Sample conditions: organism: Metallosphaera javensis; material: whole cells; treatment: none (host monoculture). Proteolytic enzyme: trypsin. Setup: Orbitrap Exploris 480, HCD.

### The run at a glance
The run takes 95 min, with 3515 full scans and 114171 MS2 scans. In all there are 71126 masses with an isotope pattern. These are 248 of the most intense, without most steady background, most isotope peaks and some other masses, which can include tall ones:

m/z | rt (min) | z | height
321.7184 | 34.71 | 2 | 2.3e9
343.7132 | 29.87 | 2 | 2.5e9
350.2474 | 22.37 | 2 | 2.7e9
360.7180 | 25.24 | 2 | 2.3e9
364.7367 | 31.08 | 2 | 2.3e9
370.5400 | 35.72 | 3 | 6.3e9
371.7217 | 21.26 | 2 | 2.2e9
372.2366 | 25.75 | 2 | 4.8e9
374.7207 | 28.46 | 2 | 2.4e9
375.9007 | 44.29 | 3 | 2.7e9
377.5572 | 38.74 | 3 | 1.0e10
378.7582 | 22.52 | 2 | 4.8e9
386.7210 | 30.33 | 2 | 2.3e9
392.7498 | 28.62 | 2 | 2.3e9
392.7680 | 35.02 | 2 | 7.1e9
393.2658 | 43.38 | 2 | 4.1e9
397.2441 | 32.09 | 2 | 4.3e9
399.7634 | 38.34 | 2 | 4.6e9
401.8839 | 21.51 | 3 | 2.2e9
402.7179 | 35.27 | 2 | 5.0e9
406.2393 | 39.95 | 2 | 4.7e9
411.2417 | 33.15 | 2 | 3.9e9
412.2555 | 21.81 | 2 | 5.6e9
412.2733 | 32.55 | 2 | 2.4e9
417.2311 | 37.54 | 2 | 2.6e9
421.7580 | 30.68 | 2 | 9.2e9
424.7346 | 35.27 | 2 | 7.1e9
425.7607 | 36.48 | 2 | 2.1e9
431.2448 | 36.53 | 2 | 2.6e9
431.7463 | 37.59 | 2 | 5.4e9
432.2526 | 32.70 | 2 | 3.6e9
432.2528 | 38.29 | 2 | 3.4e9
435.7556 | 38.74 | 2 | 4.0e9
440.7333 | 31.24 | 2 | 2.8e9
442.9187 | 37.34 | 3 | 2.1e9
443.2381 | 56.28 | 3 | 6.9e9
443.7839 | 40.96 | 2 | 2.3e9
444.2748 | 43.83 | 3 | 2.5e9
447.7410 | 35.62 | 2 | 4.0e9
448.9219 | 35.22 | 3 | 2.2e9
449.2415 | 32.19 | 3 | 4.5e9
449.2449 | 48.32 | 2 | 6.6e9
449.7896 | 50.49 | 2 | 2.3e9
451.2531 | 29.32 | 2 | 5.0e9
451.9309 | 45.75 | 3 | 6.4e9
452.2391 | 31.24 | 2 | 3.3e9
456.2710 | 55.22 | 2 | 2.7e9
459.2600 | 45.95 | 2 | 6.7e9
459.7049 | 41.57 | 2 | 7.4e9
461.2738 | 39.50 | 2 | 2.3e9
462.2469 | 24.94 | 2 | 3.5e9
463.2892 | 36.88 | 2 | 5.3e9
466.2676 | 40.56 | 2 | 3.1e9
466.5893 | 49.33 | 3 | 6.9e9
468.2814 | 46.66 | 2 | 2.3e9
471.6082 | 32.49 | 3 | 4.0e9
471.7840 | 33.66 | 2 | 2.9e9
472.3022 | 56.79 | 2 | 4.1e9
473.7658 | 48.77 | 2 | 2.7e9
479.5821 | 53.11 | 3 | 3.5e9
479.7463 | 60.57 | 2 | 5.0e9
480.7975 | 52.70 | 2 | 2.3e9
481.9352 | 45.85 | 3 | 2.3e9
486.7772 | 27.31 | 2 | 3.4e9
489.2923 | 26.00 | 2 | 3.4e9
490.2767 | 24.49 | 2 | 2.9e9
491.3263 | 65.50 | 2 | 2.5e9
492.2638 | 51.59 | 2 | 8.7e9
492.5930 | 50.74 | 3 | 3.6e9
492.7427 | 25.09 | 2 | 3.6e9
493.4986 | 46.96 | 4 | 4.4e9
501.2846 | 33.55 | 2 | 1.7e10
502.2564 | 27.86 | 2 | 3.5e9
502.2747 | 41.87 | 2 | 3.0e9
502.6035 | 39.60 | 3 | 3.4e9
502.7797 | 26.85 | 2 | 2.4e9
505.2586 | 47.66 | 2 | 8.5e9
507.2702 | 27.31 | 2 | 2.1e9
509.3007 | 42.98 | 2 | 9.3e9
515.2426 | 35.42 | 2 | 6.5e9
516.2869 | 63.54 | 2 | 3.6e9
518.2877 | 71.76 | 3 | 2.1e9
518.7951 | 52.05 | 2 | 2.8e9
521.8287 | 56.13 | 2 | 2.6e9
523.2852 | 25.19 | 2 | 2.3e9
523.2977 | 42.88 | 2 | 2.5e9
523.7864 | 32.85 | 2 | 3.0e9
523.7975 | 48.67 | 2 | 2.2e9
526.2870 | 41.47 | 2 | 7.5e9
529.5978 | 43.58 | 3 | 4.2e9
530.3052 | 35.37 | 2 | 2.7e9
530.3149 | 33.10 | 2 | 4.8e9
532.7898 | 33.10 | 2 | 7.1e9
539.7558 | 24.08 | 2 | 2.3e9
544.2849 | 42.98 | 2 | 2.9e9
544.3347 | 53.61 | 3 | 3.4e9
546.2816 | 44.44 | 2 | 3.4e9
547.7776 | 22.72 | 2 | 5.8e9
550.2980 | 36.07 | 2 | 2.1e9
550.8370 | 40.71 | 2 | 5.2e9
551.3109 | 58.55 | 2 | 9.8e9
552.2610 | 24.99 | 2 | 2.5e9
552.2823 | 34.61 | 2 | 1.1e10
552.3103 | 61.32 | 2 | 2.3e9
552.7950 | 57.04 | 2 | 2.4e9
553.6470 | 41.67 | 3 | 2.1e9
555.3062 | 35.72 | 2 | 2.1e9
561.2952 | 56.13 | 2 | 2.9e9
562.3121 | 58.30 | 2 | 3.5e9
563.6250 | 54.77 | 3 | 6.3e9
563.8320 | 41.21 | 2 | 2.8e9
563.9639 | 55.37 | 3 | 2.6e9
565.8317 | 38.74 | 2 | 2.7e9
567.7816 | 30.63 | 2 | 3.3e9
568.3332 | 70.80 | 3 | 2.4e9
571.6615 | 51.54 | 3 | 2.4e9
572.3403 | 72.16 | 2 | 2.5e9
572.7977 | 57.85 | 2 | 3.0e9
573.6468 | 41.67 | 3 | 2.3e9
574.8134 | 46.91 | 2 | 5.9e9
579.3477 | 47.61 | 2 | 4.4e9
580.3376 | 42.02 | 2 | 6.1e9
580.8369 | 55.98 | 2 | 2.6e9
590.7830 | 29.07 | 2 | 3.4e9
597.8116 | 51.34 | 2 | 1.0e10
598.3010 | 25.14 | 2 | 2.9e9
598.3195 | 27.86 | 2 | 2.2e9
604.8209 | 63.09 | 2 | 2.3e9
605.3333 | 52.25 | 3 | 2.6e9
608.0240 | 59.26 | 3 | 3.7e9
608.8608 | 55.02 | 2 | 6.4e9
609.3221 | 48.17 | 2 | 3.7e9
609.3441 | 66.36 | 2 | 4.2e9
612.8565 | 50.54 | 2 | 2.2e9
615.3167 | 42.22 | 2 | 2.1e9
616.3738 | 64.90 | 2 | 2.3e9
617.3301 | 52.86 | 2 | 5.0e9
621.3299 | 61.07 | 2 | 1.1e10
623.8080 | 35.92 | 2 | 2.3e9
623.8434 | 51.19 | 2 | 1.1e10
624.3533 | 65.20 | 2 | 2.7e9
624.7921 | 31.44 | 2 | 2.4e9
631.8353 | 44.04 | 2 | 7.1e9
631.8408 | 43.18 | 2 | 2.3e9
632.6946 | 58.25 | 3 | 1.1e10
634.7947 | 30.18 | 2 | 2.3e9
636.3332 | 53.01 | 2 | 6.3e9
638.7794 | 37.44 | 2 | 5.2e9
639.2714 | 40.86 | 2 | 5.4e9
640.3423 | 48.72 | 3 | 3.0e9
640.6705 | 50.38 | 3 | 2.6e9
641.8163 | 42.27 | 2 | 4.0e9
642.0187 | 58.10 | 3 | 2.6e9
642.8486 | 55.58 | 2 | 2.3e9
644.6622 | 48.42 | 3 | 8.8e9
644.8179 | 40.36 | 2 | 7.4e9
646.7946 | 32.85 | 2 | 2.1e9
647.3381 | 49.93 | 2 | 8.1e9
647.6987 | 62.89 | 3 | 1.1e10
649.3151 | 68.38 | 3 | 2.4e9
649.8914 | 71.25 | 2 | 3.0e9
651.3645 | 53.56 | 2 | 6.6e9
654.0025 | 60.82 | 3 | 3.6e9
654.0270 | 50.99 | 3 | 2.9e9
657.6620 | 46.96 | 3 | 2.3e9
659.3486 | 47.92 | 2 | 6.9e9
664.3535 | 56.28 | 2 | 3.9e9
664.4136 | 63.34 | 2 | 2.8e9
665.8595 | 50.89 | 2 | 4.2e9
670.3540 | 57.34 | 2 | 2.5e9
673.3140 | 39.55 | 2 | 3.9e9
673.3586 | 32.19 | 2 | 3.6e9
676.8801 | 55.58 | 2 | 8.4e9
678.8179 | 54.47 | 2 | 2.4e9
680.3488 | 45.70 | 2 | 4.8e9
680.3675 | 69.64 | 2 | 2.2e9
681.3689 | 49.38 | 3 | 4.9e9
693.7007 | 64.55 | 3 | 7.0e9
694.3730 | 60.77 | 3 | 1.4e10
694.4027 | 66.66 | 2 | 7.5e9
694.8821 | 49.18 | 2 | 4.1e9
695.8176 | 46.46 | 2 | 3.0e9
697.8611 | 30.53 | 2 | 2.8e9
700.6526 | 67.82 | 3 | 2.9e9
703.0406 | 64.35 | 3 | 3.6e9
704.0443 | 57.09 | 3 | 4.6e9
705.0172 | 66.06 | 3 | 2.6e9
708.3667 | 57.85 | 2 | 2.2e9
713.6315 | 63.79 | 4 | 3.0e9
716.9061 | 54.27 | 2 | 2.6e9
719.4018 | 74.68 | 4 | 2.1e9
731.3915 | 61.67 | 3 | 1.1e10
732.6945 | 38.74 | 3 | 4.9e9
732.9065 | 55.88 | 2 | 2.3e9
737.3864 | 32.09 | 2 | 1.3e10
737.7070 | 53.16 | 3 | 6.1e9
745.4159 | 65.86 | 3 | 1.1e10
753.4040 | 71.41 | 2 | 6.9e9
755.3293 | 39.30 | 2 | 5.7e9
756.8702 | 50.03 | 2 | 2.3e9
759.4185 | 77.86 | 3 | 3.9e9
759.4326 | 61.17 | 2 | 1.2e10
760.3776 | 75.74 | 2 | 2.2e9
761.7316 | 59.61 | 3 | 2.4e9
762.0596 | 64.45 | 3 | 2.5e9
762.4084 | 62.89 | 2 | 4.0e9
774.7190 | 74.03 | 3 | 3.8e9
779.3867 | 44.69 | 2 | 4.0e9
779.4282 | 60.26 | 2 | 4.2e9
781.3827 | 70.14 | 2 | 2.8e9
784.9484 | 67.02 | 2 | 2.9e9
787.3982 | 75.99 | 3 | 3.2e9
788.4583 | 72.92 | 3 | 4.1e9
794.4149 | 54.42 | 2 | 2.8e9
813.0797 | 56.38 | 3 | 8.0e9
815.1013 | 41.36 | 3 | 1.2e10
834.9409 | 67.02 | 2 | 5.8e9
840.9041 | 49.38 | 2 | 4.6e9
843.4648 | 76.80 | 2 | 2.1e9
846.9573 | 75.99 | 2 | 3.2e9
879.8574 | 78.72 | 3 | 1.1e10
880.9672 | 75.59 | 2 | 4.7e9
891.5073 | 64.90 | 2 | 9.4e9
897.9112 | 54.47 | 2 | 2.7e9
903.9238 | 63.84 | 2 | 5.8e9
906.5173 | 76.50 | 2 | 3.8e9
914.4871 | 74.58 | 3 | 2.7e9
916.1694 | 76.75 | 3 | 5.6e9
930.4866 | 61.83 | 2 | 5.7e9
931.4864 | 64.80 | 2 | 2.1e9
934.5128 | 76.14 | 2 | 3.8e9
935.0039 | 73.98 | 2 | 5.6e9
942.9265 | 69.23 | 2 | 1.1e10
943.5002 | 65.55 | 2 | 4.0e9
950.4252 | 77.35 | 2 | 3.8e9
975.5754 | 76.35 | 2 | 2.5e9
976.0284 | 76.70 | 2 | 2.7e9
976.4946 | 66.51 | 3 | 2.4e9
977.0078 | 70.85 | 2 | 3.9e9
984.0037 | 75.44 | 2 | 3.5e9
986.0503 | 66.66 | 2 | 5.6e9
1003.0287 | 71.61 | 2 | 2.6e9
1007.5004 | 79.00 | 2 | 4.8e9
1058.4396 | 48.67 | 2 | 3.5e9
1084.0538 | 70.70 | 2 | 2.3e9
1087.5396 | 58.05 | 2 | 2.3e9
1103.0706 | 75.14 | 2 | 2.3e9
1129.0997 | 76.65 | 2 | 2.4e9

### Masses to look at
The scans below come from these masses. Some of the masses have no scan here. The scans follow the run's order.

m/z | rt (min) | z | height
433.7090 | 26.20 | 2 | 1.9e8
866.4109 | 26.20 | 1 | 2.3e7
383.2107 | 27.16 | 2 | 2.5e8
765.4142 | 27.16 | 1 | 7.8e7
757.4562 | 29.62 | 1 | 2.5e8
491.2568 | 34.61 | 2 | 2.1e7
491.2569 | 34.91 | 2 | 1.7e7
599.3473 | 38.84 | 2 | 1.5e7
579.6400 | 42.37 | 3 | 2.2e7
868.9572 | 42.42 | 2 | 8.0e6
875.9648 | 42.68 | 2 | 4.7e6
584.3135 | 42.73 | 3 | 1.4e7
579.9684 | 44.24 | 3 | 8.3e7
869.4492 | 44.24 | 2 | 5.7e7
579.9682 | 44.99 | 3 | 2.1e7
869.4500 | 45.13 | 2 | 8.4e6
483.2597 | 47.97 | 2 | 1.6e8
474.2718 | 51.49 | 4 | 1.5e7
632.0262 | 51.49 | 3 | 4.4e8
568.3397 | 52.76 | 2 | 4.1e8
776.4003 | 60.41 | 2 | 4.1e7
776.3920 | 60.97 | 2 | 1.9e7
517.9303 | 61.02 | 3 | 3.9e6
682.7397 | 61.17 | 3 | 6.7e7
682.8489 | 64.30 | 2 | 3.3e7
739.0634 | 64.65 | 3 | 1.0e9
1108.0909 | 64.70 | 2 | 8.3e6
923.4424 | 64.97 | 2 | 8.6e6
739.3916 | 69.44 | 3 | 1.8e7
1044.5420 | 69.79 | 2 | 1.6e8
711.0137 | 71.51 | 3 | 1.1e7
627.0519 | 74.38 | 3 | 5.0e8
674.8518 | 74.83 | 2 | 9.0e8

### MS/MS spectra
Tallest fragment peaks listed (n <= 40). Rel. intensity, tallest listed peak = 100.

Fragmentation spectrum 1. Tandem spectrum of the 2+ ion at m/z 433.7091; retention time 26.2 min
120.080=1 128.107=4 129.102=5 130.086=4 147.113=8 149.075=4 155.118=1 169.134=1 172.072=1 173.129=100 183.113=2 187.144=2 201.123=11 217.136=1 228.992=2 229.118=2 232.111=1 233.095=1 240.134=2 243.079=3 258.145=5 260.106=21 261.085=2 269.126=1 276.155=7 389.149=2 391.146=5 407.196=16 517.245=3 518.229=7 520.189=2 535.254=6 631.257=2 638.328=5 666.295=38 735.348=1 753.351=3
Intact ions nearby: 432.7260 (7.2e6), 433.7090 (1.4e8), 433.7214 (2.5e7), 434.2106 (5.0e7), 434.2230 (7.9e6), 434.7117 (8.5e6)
Fragment annotation:
  129.10 y1-H2O
  130.09 y1-NH3
  147.11 y1
  173.13 a2
  183.11 b2-H2O
  201.12 b2
  232.11 int MQ-CO
  258.15 y2-H2O
  260.11 int MQ
  276.16 y2
  389.15 int QME
  391.15 int MQM
  407.20 y3
  517.25 y4-H2O
  518.23 y4-NH3
  520.19 int MQME
  535.25 y4
  666.30 y5
Top candidate: SIMQMEK
Estimated confidence: 90%
Other candidates: nothing close

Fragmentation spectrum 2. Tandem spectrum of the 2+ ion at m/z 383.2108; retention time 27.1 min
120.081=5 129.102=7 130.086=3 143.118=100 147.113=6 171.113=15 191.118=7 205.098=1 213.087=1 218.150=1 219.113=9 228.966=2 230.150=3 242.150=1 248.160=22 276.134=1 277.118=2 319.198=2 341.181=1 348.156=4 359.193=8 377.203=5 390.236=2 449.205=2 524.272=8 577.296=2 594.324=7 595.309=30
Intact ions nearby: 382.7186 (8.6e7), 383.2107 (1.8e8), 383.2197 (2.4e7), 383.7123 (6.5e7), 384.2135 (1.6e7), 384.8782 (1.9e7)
Fragment annotation:
  120.08 imm. F
  129.10 y1-H2O
  130.09 y1-NH3
  143.12 a2
  147.11 y1
  171.11 b2
  191.12 int AF-CO
  219.11 int AF
  230.15 y2-H2O
  242.15 b3
  248.16 y2
  277.12 int FE
  348.16 int AFE
  359.19 y3-H2O
  377.20 y3
  449.21 int AFET
  524.27 y4
  577.30 y5-H2O
  595.31 y5
Top candidate: GIAFETK
Estimated confidence: 85%
Other candidates: nothing close

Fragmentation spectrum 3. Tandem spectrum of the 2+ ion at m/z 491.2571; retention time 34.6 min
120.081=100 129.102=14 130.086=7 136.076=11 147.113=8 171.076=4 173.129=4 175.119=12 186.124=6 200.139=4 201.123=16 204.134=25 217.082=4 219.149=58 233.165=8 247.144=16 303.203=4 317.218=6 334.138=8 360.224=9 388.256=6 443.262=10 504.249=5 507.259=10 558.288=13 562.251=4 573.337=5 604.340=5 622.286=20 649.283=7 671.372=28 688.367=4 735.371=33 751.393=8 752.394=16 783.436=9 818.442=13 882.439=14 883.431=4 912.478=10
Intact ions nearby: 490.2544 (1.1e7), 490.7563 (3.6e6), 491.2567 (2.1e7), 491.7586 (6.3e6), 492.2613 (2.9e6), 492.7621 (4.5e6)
Fragment annotation: none
Top candidate: not identified

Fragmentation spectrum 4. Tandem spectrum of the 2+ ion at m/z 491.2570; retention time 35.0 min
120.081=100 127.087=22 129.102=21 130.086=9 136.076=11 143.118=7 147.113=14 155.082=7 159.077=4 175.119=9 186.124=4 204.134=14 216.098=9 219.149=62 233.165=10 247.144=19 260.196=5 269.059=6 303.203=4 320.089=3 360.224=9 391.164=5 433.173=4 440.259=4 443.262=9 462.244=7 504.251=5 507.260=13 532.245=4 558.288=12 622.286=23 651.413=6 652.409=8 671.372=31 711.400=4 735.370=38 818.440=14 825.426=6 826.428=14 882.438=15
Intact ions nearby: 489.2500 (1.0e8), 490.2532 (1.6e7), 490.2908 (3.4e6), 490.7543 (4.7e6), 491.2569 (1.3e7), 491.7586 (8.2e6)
Fragment annotation: none
Top candidate: no reliable match

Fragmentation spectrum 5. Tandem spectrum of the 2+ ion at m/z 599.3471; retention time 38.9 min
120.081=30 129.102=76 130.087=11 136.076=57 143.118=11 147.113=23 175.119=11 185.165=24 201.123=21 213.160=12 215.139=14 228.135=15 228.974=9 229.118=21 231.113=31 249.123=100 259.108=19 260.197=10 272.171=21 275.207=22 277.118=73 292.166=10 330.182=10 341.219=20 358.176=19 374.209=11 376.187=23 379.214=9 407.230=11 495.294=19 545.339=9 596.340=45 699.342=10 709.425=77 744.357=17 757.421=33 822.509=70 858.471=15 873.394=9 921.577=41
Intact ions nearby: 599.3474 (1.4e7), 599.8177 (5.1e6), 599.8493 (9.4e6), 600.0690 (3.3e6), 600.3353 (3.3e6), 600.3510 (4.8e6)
Fragment annotation:
  120.08 imm. F
  129.10 y1-H2O
  130.09 y1-NH3
  136.08 imm. Y
  147.11 y1
  185.17 int VI-CO
  213.16 int VI
  215.14 int LT
  249.12 a2
  259.11 b2-H2O
  275.21 y2
  277.12 b2
  292.17 int YK
  358.18 b3-H2O
  376.19 b3
  495.29 y4
  596.34 y5
  709.43 y6
  822.51 y7
  921.58 y8
Top candidate: EFVILTGYKK
Estimated confidence: 99%
Other candidates: nothing close

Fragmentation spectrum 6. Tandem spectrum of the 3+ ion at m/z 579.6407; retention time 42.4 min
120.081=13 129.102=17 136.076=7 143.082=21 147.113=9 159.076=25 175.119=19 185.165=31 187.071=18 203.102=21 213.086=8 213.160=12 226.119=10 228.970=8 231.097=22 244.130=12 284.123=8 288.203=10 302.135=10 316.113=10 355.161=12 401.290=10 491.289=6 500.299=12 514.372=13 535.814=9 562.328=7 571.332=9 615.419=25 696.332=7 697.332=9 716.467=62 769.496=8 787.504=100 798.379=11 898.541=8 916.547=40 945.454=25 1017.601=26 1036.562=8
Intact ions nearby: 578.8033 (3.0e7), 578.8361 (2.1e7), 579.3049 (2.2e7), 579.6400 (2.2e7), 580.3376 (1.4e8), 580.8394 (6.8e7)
Fragment annotation:
  129.10 y1-H2O
  136.08 imm. Y
  147.11 y1
  159.08 a2
  187.07 b2
  316.11 b3
  1036.56 y9
Top candidate: DAEVTGKYENGVLTLK
Estimated confidence: 90%
Other candidates: nothing close
Likely interfering peptide: AATEATTLILR [z=2] - b2 143.08, y1 175.12, b3 244.13, y2 288.20, y3 401.29, y4 514.37, y5 615.42, y6 716.47, y7 787.50, y8 916.55, y9 1017.60

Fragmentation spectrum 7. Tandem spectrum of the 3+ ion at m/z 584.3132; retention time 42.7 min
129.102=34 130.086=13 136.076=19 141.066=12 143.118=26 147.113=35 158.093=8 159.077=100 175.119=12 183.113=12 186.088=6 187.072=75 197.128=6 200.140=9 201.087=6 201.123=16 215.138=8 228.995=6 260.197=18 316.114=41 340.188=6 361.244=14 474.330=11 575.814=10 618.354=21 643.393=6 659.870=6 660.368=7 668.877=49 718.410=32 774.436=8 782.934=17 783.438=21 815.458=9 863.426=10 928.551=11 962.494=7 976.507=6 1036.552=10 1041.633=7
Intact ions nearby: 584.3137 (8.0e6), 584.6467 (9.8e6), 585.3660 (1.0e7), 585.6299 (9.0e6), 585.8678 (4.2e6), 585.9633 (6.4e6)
Against scan 6, the neutral mass is about 14.02 Da heavier. Recurring here: that scan's b2, b3 and y1.
Fragment annotation:
  129.10 y1-H2O
  130.09 y1-NH3
  136.08 imm. Y
  147.11 y1
  159.08 a2
  183.11 int VT-H2O
  187.07 b2
  197.13 int LT-H2O
  200.14 int GK[Methyl]
  201.09 int AE
  201.12 int VT
  215.14 int LT
  260.20 y2
  316.11 b3
  361.24 y3
  474.33 y4
  618.35 y11++
  659.87 y12-H2O++
  660.37 y12-NH3++
  668.88 y12++
  718.41 y13++
  782.93 y14++
  783.44 y14++ 13C
Top candidate: DAEVTGK[Methyl]YENGVLTLK
Estimated confidence: 80%
Other candidates: DAEVTGKYE[Methyl]NGVLTLK - 5%
The peaks do not settle the modification site.

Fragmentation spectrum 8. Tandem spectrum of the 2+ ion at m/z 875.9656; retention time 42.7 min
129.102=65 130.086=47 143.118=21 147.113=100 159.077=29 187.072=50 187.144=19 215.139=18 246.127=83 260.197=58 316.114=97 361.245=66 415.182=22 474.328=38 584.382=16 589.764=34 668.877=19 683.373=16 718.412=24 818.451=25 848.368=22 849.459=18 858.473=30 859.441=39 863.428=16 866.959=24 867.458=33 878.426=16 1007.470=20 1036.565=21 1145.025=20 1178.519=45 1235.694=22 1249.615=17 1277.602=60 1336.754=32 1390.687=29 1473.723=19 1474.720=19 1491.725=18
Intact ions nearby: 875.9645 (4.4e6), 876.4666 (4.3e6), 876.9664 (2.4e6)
Relative to scan 6, this peptide measures about 14.02 Da heavier. Shared peaks include scan 6's b2, b3, y1 and y9.
Fragment annotation:
  129.10 y1-H2O
  130.09 y1-NH3
  147.11 y1
  159.08 a2
  187.07 b2
  187.14 int LT-CO
  215.14 int LT
  260.20 y2
  316.11 b3
  361.25 y3
  415.18 b4
  474.33 y4
  589.76 b11++
  668.88 y12++
  718.41 y13++
  818.45 y15++
  866.96 precursor-H2O++
  867.46 precursor-NH3++
  878.43 b8
  1007.47 b9
  1036.57 y9
  1235.69 y11
  1277.60 b12
  1336.75 y12
  1390.69 b13
  1473.72 b14-H2O
  1474.72 b14-H2O 13C
  1491.73 b14
Top candidate: DAEVTGK[Methyl]YENGVLTLK
Estimated confidence: 90%
Other candidates: nothing close

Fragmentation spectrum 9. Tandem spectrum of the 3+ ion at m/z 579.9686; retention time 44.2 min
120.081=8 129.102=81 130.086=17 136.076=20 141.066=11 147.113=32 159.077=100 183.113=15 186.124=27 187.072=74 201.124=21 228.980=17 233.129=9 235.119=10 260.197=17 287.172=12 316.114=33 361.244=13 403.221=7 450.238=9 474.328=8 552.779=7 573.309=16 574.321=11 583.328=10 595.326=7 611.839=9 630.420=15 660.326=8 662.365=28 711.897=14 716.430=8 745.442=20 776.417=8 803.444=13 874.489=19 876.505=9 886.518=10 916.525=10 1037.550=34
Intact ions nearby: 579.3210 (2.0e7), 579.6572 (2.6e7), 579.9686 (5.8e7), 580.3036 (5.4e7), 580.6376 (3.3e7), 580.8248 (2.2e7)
Relative to scan 6, this peptide measures about 0.98 Da heavier. The peaks in common include scan 6's b2, b3 and y1. Moved by the same mass: scan 6's y9 to 1037.55.
Fragment annotation:
  129.10 y1-H2O
  130.09 y1-NH3
  136.08 imm. Y
  147.11 y1
  159.08 a2
  183.11 int VT-H2O
  186.12 int GK
  187.07 b2
  201.12 int VT
  260.20 y2
  287.17 int TGK
  316.11 b3
  361.24 y3
  450.24 int TGKY
  474.33 y4
  574.32 y10-H2O++
  583.33 y10++
  611.84 y11++
  630.42 y6
  662.37 y12++
  711.90 y13++
  745.44 y7
  776.42 y14++
  874.49 y8
  1037.55 y9
Top candidate: DAEVTGKYEN[Deamidated]GVLTLK
Estimated confidence: 99%
Other candidates: nothing close

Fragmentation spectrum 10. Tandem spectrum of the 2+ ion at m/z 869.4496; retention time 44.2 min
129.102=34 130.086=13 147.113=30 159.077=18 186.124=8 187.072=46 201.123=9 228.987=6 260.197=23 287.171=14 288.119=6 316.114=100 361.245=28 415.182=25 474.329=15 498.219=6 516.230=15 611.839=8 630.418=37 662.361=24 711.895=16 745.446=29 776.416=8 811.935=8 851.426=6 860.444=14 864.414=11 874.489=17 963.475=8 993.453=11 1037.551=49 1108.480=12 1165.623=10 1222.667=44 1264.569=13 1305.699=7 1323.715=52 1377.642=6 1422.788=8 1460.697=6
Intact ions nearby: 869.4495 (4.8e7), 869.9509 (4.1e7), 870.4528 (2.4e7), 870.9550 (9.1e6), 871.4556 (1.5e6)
The same neutral mass as scan 9, at another charge and at about the same time. Shared peaks include that scan's y6, y7, y8, y9, y11++, y12++, y13++ and y14++.
Fragment annotation:
  129.10 y1-H2O
  130.09 y1-NH3
  147.11 y1
  159.08 a2
  186.12 int GK
  187.07 b2
  201.12 int VT
  260.20 y2
  287.17 int TGK
  288.12 a3
  316.11 b3
  361.25 y3
  415.18 b4
  474.33 y4
  498.22 b5-H2O
  516.23 b5
  611.84 y11++
  630.42 y6
  662.36 y12++
  711.90 y13++
  745.45 y7
  776.42 y14++
  811.94 y15++
  860.44 precursor-H2O++
  864.41 b8
  874.49 y8
  993.45 b9
  1037.55 y9
  1108.48 b10
  1222.67 y11
  1264.57 b12
  1305.70 y12-H2O
  1323.72 y12
  1377.64 b13
  1422.79 y13
  1460.70 b14-H2O
Top candidate: DAEVTGKYEN[Deamidated]GVLTLK
Estimated confidence: 99%
Other candidates: nothing close

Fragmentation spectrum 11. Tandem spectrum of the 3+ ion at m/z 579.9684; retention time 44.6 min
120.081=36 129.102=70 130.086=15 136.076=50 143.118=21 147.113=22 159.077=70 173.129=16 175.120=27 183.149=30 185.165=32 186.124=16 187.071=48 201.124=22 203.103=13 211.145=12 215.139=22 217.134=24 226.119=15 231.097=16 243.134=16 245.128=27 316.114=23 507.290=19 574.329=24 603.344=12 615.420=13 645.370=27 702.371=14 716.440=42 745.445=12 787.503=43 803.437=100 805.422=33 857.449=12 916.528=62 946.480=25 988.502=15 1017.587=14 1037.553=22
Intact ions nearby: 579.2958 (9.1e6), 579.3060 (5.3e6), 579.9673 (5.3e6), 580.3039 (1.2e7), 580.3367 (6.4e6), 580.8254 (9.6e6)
The same precursor as scan 9 and at about the same time. The peaks in common include that scan's b2, b3, y1, y7 and y9.
Fragment annotation:
  129.10 y1-H2O
  130.09 y1-NH3
  136.08 imm. Y
  147.11 y1
  159.08 a2
  187.07 b2
  316.11 b3
  745.45 y7
  1037.55 y9
Top candidate: DAEVTGKYEN[Deamidated]GVLTLK
Estimated confidence: 70%
Other candidates: nothing close

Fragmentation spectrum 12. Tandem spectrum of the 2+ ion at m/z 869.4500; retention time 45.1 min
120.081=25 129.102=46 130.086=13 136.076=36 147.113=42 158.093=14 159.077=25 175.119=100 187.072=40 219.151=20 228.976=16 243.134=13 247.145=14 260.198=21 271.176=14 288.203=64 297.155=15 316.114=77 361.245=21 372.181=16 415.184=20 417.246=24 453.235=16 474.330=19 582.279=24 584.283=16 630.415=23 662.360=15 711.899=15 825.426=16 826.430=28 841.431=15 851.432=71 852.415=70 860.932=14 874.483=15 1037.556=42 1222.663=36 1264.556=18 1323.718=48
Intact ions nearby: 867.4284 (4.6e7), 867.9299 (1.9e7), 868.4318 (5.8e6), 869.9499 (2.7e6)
Same precursor as scan 10. Shared peaks include scan 10's y4, y6, y8, y9, y11, y12, y12++ and y13++.
Fragment annotation:
  129.10 y1-H2O
  130.09 y1-NH3
  136.08 imm. Y
  147.11 y1
  159.08 a2
  187.07 b2
  260.20 y2
  316.11 b3
  361.25 y3
  415.18 b4
  474.33 y4
  630.42 y6
  662.36 y12++
  711.90 y13++
  860.93 precursor-NH3++
  874.48 y8
  1037.56 y9
  1222.66 y11
  1264.56 b12
  1323.72 y12
Top candidate: DAEVTGKYEN[Deamidated]GVLTLK
Estimated confidence: 98%
Other candidates: nothing close

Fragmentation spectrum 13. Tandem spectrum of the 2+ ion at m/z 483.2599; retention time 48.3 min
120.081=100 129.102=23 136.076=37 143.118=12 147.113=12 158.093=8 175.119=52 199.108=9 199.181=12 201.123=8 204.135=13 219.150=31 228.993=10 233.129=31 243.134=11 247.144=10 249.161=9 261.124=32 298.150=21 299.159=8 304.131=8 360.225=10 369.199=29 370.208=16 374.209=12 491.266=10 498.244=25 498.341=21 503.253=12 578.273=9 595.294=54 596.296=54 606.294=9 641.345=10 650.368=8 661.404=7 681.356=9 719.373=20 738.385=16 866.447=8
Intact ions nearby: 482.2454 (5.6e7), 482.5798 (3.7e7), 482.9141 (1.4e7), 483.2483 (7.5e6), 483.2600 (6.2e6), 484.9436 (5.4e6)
Fragment annotation: none
Top candidate: no reliable match

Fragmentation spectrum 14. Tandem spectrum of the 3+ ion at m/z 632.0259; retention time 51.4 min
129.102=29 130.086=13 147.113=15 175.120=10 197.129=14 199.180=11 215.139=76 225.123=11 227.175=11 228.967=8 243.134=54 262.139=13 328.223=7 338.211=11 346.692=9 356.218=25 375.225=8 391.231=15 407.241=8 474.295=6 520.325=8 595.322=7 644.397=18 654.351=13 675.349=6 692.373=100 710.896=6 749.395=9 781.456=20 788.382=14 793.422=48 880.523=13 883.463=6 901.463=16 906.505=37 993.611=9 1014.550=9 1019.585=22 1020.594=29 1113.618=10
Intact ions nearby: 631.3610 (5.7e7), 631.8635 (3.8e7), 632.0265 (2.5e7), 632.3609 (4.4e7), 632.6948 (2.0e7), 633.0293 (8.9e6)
Fragment annotation:
  129.10 y1-H2O
  130.09 y1-NH3
  147.11 y1
  262.14 y2
  375.23 y3
  391.23 y7++
  407.24 int LVHG
  474.30 y4
  644.40 y6
  654.35 b13++
  710.90 b14++
  781.46 y7
  788.38 b8
  880.52 y8
  883.46 b9-H2O
  901.46 b9
  993.61 y9
  1014.55 b10
  1113.62 b11
Top candidate: KGGTIEDSILVHGLVLDK
Estimated confidence: 99%
Other candidates: nothing close

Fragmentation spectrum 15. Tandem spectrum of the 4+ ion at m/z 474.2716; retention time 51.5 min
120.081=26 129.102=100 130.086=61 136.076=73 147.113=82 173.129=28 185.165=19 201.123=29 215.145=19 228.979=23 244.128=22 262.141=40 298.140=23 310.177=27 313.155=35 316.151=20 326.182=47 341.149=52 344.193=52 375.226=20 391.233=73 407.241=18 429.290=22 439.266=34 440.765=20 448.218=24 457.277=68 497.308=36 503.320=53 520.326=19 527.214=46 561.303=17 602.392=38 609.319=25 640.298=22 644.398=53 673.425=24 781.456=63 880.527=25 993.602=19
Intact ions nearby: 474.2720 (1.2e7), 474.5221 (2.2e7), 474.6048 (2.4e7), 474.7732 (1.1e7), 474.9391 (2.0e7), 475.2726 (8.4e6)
The same neutral mass as scan 14, at another charge and at about the same time. Shared peaks include that scan's y1, y2, y3, y6, y7, y7++, y8 and y9.
Fragment annotation:
  129.10 y1-H2O
  130.09 y1-NH3
  147.11 y1
  173.13 int SI-CO
  201.12 int SI
  244.13 y2-H2O
  262.14 y2
  298.14 int DSI-H2O
  316.15 int DSI
  326.18 b4-H2O
  344.19 b4
  375.23 y3
  391.23 y7++
  407.24 int LVHG
  439.27 b5-H2O
  440.77 y8++
  457.28 b5
  497.31 y9++
  644.40 y6
  781.46 y7
  880.53 y8
  993.60 y9
Top candidate: KGGTIEDSILVHGLVLDK
Estimated confidence: 99%
Other candidates: nothing close

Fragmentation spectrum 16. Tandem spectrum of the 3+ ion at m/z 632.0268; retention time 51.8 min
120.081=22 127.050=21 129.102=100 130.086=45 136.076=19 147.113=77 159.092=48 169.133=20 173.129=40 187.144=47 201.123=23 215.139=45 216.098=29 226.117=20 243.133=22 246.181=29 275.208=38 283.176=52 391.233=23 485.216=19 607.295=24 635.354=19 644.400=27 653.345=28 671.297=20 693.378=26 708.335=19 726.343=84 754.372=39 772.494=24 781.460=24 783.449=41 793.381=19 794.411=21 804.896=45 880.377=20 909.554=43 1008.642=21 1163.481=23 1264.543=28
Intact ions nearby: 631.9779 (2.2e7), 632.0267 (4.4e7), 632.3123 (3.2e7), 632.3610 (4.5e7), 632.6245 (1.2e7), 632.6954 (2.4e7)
Fragment annotation: none
Top candidate: unidentified

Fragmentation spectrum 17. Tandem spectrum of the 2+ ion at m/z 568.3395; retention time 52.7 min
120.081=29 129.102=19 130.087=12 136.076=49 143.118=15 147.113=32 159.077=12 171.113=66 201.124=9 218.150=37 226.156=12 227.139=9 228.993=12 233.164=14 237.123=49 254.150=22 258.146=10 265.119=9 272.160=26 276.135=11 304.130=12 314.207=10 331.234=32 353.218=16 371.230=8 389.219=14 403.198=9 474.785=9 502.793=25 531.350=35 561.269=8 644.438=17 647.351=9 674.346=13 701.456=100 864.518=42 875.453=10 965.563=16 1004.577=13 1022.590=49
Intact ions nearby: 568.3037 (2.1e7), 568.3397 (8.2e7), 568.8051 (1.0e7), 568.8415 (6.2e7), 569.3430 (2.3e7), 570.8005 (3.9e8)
Fragment annotation:
  129.10 y1-H2O
  130.09 y1-NH3
  136.08 imm. Y
  143.12 a2
  147.11 y1
  159.08 int GT
  171.11 b2
  201.12 y2-NH3
  218.15 y2
  237.12 int TY-CO
  254.15 b3-H2O
  258.15 int GIS
  265.12 int TY
  272.16 b3
  314.21 y3-NH3
  331.23 y3
  371.23 int GISI
  502.79 y10-H2O++
  531.35 y5
  644.44 y6
  674.35 b7-H2O
  701.46 y7
  864.52 y8
  965.56 y9
  1004.58 y10-H2O
  1022.59 y10
Top candidate: IGTYGISILAK
Estimated confidence: 99%
Other candidates: nothing close

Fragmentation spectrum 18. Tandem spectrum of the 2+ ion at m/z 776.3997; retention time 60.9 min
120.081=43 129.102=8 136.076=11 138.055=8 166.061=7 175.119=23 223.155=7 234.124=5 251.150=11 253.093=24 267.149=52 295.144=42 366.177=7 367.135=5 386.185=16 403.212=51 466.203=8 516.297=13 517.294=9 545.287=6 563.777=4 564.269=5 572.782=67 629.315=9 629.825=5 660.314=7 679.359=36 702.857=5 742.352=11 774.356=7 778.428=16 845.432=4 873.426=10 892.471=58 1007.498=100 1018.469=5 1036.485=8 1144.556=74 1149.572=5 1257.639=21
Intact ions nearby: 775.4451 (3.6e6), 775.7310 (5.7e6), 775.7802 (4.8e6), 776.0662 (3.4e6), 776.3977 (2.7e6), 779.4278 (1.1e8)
Fragment annotation:
  120.08 imm. F
  136.08 imm. Y
  175.12 y1
  223.16 int IH-CO
  251.15 int IH
  253.09 int HD
  267.15 a2
  295.14 b2
  366.18 int IHD
  367.14 int HDN
  386.19 y3-NH3
  403.21 y3
  466.20 int HDNV
  516.30 y4
  517.29 a4
  545.29 b4
  563.78 y9-H2O++
  564.27 y9-NH3++
  572.78 y9++
  660.31 b5
  679.36 y5
  702.86 y11++
  774.36 b6
  778.43 y6
  845.43 a7
  873.43 b7
  892.47 y7
  1007.50 y8
  1018.47 b8-H2O
  1036.49 b8
  1144.56 y9
  1149.57 b9
  1257.64 y10
Top candidate: FFIHDNVYIPMR
Estimated confidence: 90%
Other candidates: nothing close

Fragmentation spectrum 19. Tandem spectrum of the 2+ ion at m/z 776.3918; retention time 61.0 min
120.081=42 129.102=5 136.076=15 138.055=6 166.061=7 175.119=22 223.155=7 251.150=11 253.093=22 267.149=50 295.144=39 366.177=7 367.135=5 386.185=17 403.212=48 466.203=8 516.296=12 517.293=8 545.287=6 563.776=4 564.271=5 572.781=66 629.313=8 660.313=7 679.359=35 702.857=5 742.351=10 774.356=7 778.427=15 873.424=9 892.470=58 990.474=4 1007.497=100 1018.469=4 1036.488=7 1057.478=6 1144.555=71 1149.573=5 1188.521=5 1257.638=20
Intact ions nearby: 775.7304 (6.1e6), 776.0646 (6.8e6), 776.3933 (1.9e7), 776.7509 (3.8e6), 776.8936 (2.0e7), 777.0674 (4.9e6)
Same precursor as scan 18 and at about the same time. The peaks in common include scan 18's y5, y6, y7, y8, y9, y9++, y10 and y11++.
Fragment annotation:
  120.08 imm. F
  136.08 imm. Y
  175.12 y1
  223.16 int IH-CO
  251.15 int IH
  253.09 int HD
  267.15 a2
  295.14 b2
  366.18 int IHD
  367.14 int HDN
  386.19 y3-NH3
  403.21 y3
  466.20 int HDNV
  516.30 y4
  517.29 a4
  545.29 b4
  563.78 y9-H2O++
  564.27 y9-NH3++
  572.78 y9++
  660.31 b5
  679.36 y5
  702.86 y11++
  774.36 b6
  778.43 y6
  873.42 b7
  892.47 y7
  990.47 y8-NH3
  1007.50 y8
  1018.47 b8-H2O
  1036.49 b8
  1144.56 y9
  1149.57 b9
  1257.64 y10
Top candidate: FFIHDNVYIPMR
Estimated confidence: 99%
Other candidates: nothing close

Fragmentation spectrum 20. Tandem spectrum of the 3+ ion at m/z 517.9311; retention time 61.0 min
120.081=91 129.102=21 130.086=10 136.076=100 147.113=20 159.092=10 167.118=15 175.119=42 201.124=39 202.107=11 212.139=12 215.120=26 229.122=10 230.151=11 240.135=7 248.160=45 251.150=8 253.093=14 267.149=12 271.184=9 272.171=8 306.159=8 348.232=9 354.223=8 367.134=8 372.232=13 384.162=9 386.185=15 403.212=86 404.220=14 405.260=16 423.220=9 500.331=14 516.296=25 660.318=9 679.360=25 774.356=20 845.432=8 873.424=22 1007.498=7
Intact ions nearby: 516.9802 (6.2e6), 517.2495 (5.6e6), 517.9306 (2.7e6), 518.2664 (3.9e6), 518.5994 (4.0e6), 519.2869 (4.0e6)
Same neutral mass as scan 19, in a different charge state and at about the same time. Shared peaks include that scan's b5, b6, b7, y1, y3, y4, y5 and y8.
Fragment annotation:
  120.08 imm. F
  136.08 imm. Y
  175.12 y1
  202.11 y3++
  251.15 int IH
  253.09 int HD
  267.15 a2
  306.16 y2
  367.13 int HDN
  386.19 y3-NH3
  403.21 y3
  516.30 y4
  660.32 b5
  679.36 y5
  774.36 b6
  845.43 a7
  873.42 b7
  1007.50 y8
Top candidate: FFIHDNVYIPMR
Estimated confidence: 99%
Other candidates: nothing close

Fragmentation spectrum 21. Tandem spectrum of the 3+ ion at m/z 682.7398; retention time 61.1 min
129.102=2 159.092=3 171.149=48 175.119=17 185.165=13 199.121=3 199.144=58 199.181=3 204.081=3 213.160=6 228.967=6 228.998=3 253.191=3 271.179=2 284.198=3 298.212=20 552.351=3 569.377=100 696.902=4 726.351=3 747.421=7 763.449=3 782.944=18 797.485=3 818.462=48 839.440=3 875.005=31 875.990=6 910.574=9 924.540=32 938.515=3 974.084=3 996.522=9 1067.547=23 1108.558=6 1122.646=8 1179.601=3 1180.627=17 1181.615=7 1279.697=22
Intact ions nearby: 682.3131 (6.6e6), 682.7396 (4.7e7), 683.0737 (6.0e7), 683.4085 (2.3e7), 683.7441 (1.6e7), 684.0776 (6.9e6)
Fragment annotation:
  171.15 a2
  175.12 y1
  185.17 int VI-CO
  199.14 b2
  213.16 int VI
  271.18 y2-NH3
  284.20 int VIA
  298.21 b3
  552.35 y5-NH3
  569.38 y5
  696.90 y12++
  747.42 y13++
  782.94 y14++
  797.49 y7
  818.46 y15++
  875.01 y16++
  910.57 y8
  924.54 y17++
  1122.65 y10
Top candidate: VVVIAATNRPDIIDPALLR
Estimated confidence: 50%
Other candidates: VVVIAATNRPDILDPALLR - 50%
The I/L forms fit the peaks equally well.

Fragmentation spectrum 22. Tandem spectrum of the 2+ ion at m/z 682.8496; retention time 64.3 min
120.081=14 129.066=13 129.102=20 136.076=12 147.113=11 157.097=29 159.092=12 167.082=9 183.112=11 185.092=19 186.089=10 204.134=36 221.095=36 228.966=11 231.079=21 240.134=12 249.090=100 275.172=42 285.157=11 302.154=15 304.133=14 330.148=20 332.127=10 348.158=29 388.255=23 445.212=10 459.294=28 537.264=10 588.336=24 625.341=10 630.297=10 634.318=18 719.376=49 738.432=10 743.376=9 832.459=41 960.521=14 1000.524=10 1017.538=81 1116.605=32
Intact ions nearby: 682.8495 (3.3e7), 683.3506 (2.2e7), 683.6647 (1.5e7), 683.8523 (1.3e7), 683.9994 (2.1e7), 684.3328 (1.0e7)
Fragment annotation:
  129.07 int AG
  129.10 y1-H2O
  147.11 y1
  157.10 int VG
  185.09 b2-CH4SO
  186.09 int GQ
  204.13 y2
  221.10 a2
  231.08 b2-H2O
  249.09 b2
  275.17 y3
  285.16 int VGQ
  330.15 b3-H2O
  332.13 int MEA
  348.16 b3
  388.26 y4
  445.21 int IMEA
  459.29 y5
  588.34 y6
  719.38 y7
  832.46 y8
  960.52 y9
  1017.54 y10
  1116.61 y11
Top candidate: M[Oxidation]TVGQIMEAIAGK
Estimated confidence: 99%
Other candidates: nothing close

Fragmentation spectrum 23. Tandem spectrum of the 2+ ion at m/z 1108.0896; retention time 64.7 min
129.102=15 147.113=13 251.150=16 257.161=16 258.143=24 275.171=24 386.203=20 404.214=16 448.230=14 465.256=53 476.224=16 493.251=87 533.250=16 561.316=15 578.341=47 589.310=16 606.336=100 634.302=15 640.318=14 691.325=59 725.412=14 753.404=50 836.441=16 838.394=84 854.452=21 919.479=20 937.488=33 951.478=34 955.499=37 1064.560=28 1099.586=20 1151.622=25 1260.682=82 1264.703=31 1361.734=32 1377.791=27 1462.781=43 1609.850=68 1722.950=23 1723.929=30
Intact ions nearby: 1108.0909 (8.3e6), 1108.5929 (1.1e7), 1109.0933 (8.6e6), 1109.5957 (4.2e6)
Fragment annotation:
  129.10 y1-H2O
  147.11 y1
  251.15 int HL
  257.16 y2-H2O
  258.14 y2-NH3
  275.17 y2
  386.20 y3-H2O
  404.21 y3
  465.26 a5
  476.22 b5-NH3
  493.25 b5
  578.34 a6
  589.31 b6-NH3
  606.34 b6
  634.30 y5
  691.33 y6
  725.41 a7
  753.40 b7
  836.44 b8-H2O
  838.39 y7
  854.45 b8
  937.49 b9-H2O
  951.48 y8
  955.50 b9
  1064.56 y9
  1099.59 precursor-NH3++
  1151.62 b11
  1260.68 y11
  1264.70 b12
  1361.73 y12
  1377.79 b13
  1462.78 y13
  1609.85 y14
Top candidate: IGANHLFTTPVLIFGTEEQK
Estimated confidence: 99%
Other candidates: nothing close

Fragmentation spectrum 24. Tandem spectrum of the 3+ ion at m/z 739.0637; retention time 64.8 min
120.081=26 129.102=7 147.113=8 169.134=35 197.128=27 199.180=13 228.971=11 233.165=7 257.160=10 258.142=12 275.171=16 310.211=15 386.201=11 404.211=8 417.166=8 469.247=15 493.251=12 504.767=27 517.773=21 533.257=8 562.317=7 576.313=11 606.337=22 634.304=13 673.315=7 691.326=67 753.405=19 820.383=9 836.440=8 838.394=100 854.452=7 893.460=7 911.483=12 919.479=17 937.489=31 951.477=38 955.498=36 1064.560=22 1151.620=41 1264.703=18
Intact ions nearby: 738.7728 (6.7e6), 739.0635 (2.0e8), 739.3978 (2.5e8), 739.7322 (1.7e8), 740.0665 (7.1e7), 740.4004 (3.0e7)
Same neutral mass as scan 23, in a different charge state and at about the same time. Recurring here: that scan's y1, y2, y3, y5, y6, y7, y8 and y9.
Fragment annotation:
  120.08 imm. F
  129.10 y1-H2O
  147.11 y1
  169.13 int PV-CO
  197.13 int PV
  257.16 y2-H2O
  258.14 y2-NH3
  275.17 y2
  310.21 int PVL
  386.20 y3-H2O
  404.21 y3
  469.25 b9-H2O++
  493.25 b5
  517.77 b10-H2O++
  533.26 y4
  576.31 b11++
  606.34 b6
  634.30 y5
  673.32 y6-H2O
  691.33 y6
  753.41 b7
  820.38 y7-H2O
  836.44 b8-H2O
  838.39 y7
  854.45 b8
  937.49 b9-H2O
  951.48 y8
  955.50 b9
  1064.56 y9
  1151.62 b11
  1264.70 b12
Top candidate: IGANHLFTTPVLIFGTEEQK
Estimated confidence: 99%
Other candidates: nothing close

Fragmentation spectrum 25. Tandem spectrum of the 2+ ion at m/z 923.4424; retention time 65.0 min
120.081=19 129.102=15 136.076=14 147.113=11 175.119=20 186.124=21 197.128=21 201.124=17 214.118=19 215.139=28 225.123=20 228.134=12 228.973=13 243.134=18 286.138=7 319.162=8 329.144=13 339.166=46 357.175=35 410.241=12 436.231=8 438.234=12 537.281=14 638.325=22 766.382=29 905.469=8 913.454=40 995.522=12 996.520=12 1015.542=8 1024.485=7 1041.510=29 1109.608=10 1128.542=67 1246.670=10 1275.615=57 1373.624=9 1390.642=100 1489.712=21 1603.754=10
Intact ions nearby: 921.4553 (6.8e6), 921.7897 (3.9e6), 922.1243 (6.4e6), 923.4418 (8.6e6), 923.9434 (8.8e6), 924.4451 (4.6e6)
Fragment annotation:
  120.08 imm. F
  175.12 y1
  186.12 int NV-CO
  214.12 int NV
  215.14 a2
  225.12 b2-H2O
  228.13 int LN
  243.13 b2
  329.14 int NVD
  339.17 b3-H2O
  357.18 b3
  436.23 y3
  438.23 b4-H2O
  537.28 y4
  638.33 y5
  766.38 y6
  913.45 y7
  1024.49 y8-NH3
  1041.51 y8
  1128.54 y9
  1275.62 y10
  1373.62 y11-NH3
  1390.64 y11
  1489.71 y12
  1603.75 y13
Top candidate: ELNVDFSQFQTTNFR
Estimated confidence: 99%
Other candidates: nothing close

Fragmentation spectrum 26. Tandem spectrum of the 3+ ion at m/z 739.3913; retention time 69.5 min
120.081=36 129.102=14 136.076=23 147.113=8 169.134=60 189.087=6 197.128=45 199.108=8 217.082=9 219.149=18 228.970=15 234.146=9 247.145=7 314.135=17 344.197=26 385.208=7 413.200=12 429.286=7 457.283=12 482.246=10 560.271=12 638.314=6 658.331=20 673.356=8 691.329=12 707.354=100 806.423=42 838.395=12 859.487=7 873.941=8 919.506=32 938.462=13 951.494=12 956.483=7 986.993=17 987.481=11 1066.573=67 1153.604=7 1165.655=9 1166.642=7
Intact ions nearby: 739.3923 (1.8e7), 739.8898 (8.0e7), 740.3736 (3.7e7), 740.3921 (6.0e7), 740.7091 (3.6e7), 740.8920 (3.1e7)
Against scan 24, this peptide measures about 0.98 Da heavier. Recurring here: that scan's y1, y6 and y7. Moved by the same mass: that scan's b9 to 956.48.
Fragment annotation:
  120.08 imm. F
  129.10 y1-H2O
  147.11 y1
  691.33 y6
  838.40 y7
  956.48 b9
Top candidate: IGAN[Deamidated]HLFTTPVLIFGTEEQK
Estimated confidence: 80%
Other candidates: nothing close

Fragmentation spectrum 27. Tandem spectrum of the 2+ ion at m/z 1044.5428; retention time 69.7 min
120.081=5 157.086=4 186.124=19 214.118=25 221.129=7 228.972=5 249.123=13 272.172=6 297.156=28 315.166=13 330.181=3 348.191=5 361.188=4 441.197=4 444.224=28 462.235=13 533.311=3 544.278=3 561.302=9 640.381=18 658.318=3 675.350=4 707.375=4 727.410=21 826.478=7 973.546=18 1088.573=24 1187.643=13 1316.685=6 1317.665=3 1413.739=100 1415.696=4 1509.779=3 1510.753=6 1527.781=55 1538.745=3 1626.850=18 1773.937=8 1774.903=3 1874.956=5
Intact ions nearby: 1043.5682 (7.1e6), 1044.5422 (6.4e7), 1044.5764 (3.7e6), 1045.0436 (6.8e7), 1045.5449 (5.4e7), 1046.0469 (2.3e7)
Fragment annotation:
  120.08 imm. F
  186.12 a2
  214.12 b2
  221.13 int TF-CO
  249.12 int TF
  272.17 y2
  297.16 b3-H2O
  315.17 b3
  330.18 int VTF-H2O
  348.19 int VTF
  361.19 int FVN
  441.20 int PEVD
  444.22 b4-H2O
  462.24 b4
  533.31 a5
  544.28 b5-NH3
  561.30 b5
  640.38 y6
  658.32 b6-NH3
  675.35 b6
  707.38 y13++
  727.41 y7
  826.48 y8
  973.55 y9
  1088.57 y10
  1187.64 y11
  1316.69 y12
  1413.74 y13
  1509.78 y14-H2O
  1510.75 y14-NH3
  1527.78 y14
  1626.85 y15
  1874.96 y17
Top candidate: NVTFVNPEVDFVSPGTLPR
Estimated confidence: 99%
Other candidates: nothing close

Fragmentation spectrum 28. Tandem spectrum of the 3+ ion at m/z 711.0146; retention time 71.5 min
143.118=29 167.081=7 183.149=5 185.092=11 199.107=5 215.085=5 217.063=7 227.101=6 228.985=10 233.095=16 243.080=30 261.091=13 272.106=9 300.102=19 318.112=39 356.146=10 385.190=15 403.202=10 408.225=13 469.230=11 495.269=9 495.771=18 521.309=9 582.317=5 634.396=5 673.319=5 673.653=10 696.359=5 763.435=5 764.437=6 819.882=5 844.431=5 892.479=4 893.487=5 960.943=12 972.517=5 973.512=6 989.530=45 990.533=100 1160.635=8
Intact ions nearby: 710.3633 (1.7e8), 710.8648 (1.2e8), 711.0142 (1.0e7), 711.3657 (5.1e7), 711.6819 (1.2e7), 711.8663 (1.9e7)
Fragment annotation:
  183.15 a2
  673.32 y16+++
  673.65 y16+++ 13C
  960.94 y15++
Top candidate: LPPWFEEVNERMEDLAR
Estimated confidence: 60%
Other candidates: nothing close
Likely interfering peptide: EMGIPEELLNFK [z=2] - b2 261.09, b3 318.11, y3 408.23, y4 521.31, y5 634.40, y6 763.44, y7 892.48, y8 989.53

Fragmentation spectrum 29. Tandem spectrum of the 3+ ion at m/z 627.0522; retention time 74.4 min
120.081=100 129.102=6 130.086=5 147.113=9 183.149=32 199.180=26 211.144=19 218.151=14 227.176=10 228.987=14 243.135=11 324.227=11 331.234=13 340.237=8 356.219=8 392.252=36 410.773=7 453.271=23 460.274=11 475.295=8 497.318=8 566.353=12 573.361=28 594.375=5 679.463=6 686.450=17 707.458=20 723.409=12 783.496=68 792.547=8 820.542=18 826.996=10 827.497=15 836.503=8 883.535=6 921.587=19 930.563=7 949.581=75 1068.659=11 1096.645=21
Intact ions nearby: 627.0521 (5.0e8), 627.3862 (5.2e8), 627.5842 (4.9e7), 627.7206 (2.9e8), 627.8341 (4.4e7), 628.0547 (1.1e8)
Fragment annotation:
  120.08 imm. F
  129.10 y1-H2O
  130.09 y1-NH3
  147.11 y1
  183.15 int PL-CO
  199.18 a2
  211.14 int PL
  218.15 y2
  227.18 b2
  243.14 int LE
  324.23 int PLL
  331.23 y3
  356.22 int LLE
  392.25 y7++
  410.77 b7++
  453.27 int PLLE
  460.27 y4
  475.30 b8++
  497.32 b4
  566.35 int PILEL
  573.36 y5
  594.38 b5
  679.46 a6
  686.45 y6
  707.46 b6
  783.50 y7
  792.55 a7
  820.54 b7
  827.00 y14++
  827.50 y14++ 13C
  883.54 y15++
  921.59 a8
  930.56 y8
  949.58 b8
  1068.66 a9
  1096.65 b9
Top candidate: LLNRPLLEFPILELAK
Estimated confidence: 99%
Other candidates: nothing close

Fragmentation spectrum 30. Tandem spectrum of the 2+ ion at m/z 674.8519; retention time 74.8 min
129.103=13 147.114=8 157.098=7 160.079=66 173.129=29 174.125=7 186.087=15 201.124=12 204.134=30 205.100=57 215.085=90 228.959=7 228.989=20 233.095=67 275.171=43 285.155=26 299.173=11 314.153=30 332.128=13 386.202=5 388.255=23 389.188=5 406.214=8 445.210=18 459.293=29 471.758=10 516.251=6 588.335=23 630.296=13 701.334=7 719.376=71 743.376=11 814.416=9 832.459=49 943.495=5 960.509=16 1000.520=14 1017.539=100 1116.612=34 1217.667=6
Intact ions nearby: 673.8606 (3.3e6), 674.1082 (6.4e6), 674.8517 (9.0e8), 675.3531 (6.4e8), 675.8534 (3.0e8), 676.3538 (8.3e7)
Relative to scan 22, the neutral mass is about 16.00 Da lighter. The peaks in common include scan 22's y4, y5, y6, y7, y8, y9, y10 and y11. Shifted by that mass: that scan's b2 to 233.10.
Fragment annotation:
  129.10 y1-H2O
  147.11 y1
  157.10 int VG
  173.13 int TV-CO
  186.09 int GQ
  201.12 int TV
  204.13 y2
  205.10 a2
  215.09 b2-H2O
  233.10 b2
  275.17 y3
  285.16 int VGQ
  299.17 int GQI
  314.15 b3-H2O
  332.13 int MEA
  386.20 int TVGQ
  388.26 y4
  389.19 b4
  445.21 int IMEA
  459.29 y5
  471.76 y9-H2O++
  588.34 y6
  719.38 y7
  832.46 y8
  943.50 y9-NH3
  960.51 y9
  1000.52 y10-NH3
  1017.54 y10
  1116.61 y11
  1217.67 y12
Top candidate: MTVGQIMEAIAGK
Estimated confidence: 99%
Other candidates: nothing close

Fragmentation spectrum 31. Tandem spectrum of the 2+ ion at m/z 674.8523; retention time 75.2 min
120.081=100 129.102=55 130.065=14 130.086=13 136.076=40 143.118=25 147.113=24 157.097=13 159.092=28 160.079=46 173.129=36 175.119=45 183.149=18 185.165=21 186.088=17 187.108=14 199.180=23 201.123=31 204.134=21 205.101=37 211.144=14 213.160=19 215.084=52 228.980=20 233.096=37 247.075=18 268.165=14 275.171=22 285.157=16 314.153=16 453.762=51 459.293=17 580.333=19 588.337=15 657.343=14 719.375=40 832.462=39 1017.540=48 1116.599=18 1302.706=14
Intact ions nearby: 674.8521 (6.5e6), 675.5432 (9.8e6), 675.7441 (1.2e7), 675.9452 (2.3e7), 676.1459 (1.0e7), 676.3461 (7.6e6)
Same precursor as scan 30 and at about the same time. The peaks in common include that scan's y2, y3, y5, y6, y7, y8, y10 and y11.
Fragment annotation:
  129.10 y1-H2O
  130.09 y1-NH3
  147.11 y1
  187.11 y2-NH3
  204.13 y2
  205.10 a2
  215.08 b2-H2O
  233.10 b2
  275.17 y3
  285.16 int VGQ
  314.15 b3-H2O
  459.29 y5
  588.34 y6
  719.38 y7
  832.46 y8
  1017.54 y10
  1116.60 y11
Top candidate: MTVGQIMEAIAGK
Estimated confidence: 99%
Other candidates: nothing close

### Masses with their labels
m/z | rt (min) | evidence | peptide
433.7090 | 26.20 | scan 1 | SIMQMEK
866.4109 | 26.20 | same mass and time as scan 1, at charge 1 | SIMQMEK
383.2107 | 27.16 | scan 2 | GIAFETK
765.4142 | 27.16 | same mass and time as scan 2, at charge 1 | GIAFETK
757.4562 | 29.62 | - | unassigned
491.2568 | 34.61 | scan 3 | unassigned
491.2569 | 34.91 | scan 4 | unassigned
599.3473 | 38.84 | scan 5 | EFVILTGYKK
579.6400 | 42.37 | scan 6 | DAEVTGKYENGVLTLK
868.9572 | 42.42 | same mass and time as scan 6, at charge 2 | DAEVTGKYENGVLTLK
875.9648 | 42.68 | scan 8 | DAEVTGK[Methyl]YENGVLTLK
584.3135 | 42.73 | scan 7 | DAEVTGK[Methyl]YENGVLTLK (site uncertain)
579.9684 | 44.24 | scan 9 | DAEVTGKYEN[Deamidated]GVLTLK
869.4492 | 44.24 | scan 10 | DAEVTGKYEN[Deamidated]GVLTLK
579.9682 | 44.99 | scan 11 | DAEVTGKYEN[Deamidated]GVLTLK (uncertain)
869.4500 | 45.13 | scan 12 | DAEVTGKYEN[Deamidated]GVLTLK
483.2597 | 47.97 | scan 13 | unassigned
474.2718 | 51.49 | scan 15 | KGGTIEDSILVHGLVLDK
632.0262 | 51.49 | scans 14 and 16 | KGGTIEDSILVHGLVLDK
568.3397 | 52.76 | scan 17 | IGTYGISILAK
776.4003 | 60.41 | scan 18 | FFIHDNVYIPMR
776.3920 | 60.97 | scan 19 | FFIHDNVYIPMR
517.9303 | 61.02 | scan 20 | FFIHDNVYIPMR
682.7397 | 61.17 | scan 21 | VVVIAATNRPDIIDPALLR (I or L uncertain)
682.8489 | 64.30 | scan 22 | M[Oxidation]TVGQIMEAIAGK
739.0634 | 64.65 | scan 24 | IGANHLFTTPVLIFGTEEQK
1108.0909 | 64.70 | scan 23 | IGANHLFTTPVLIFGTEEQK
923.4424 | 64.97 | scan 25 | ELNVDFSQFQTTNFR
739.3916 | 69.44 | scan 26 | IGAN[Deamidated]HLFTTPVLIFGTEEQK (uncertain)
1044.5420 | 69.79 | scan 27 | NVTFVNPEVDFVSPGTLPR
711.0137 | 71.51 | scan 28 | LPPWFEEVNERMEDLAR (uncertain)
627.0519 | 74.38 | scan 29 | LLNRPLLEFPILELAK
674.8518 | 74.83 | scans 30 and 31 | MTVGQIMEAIAGK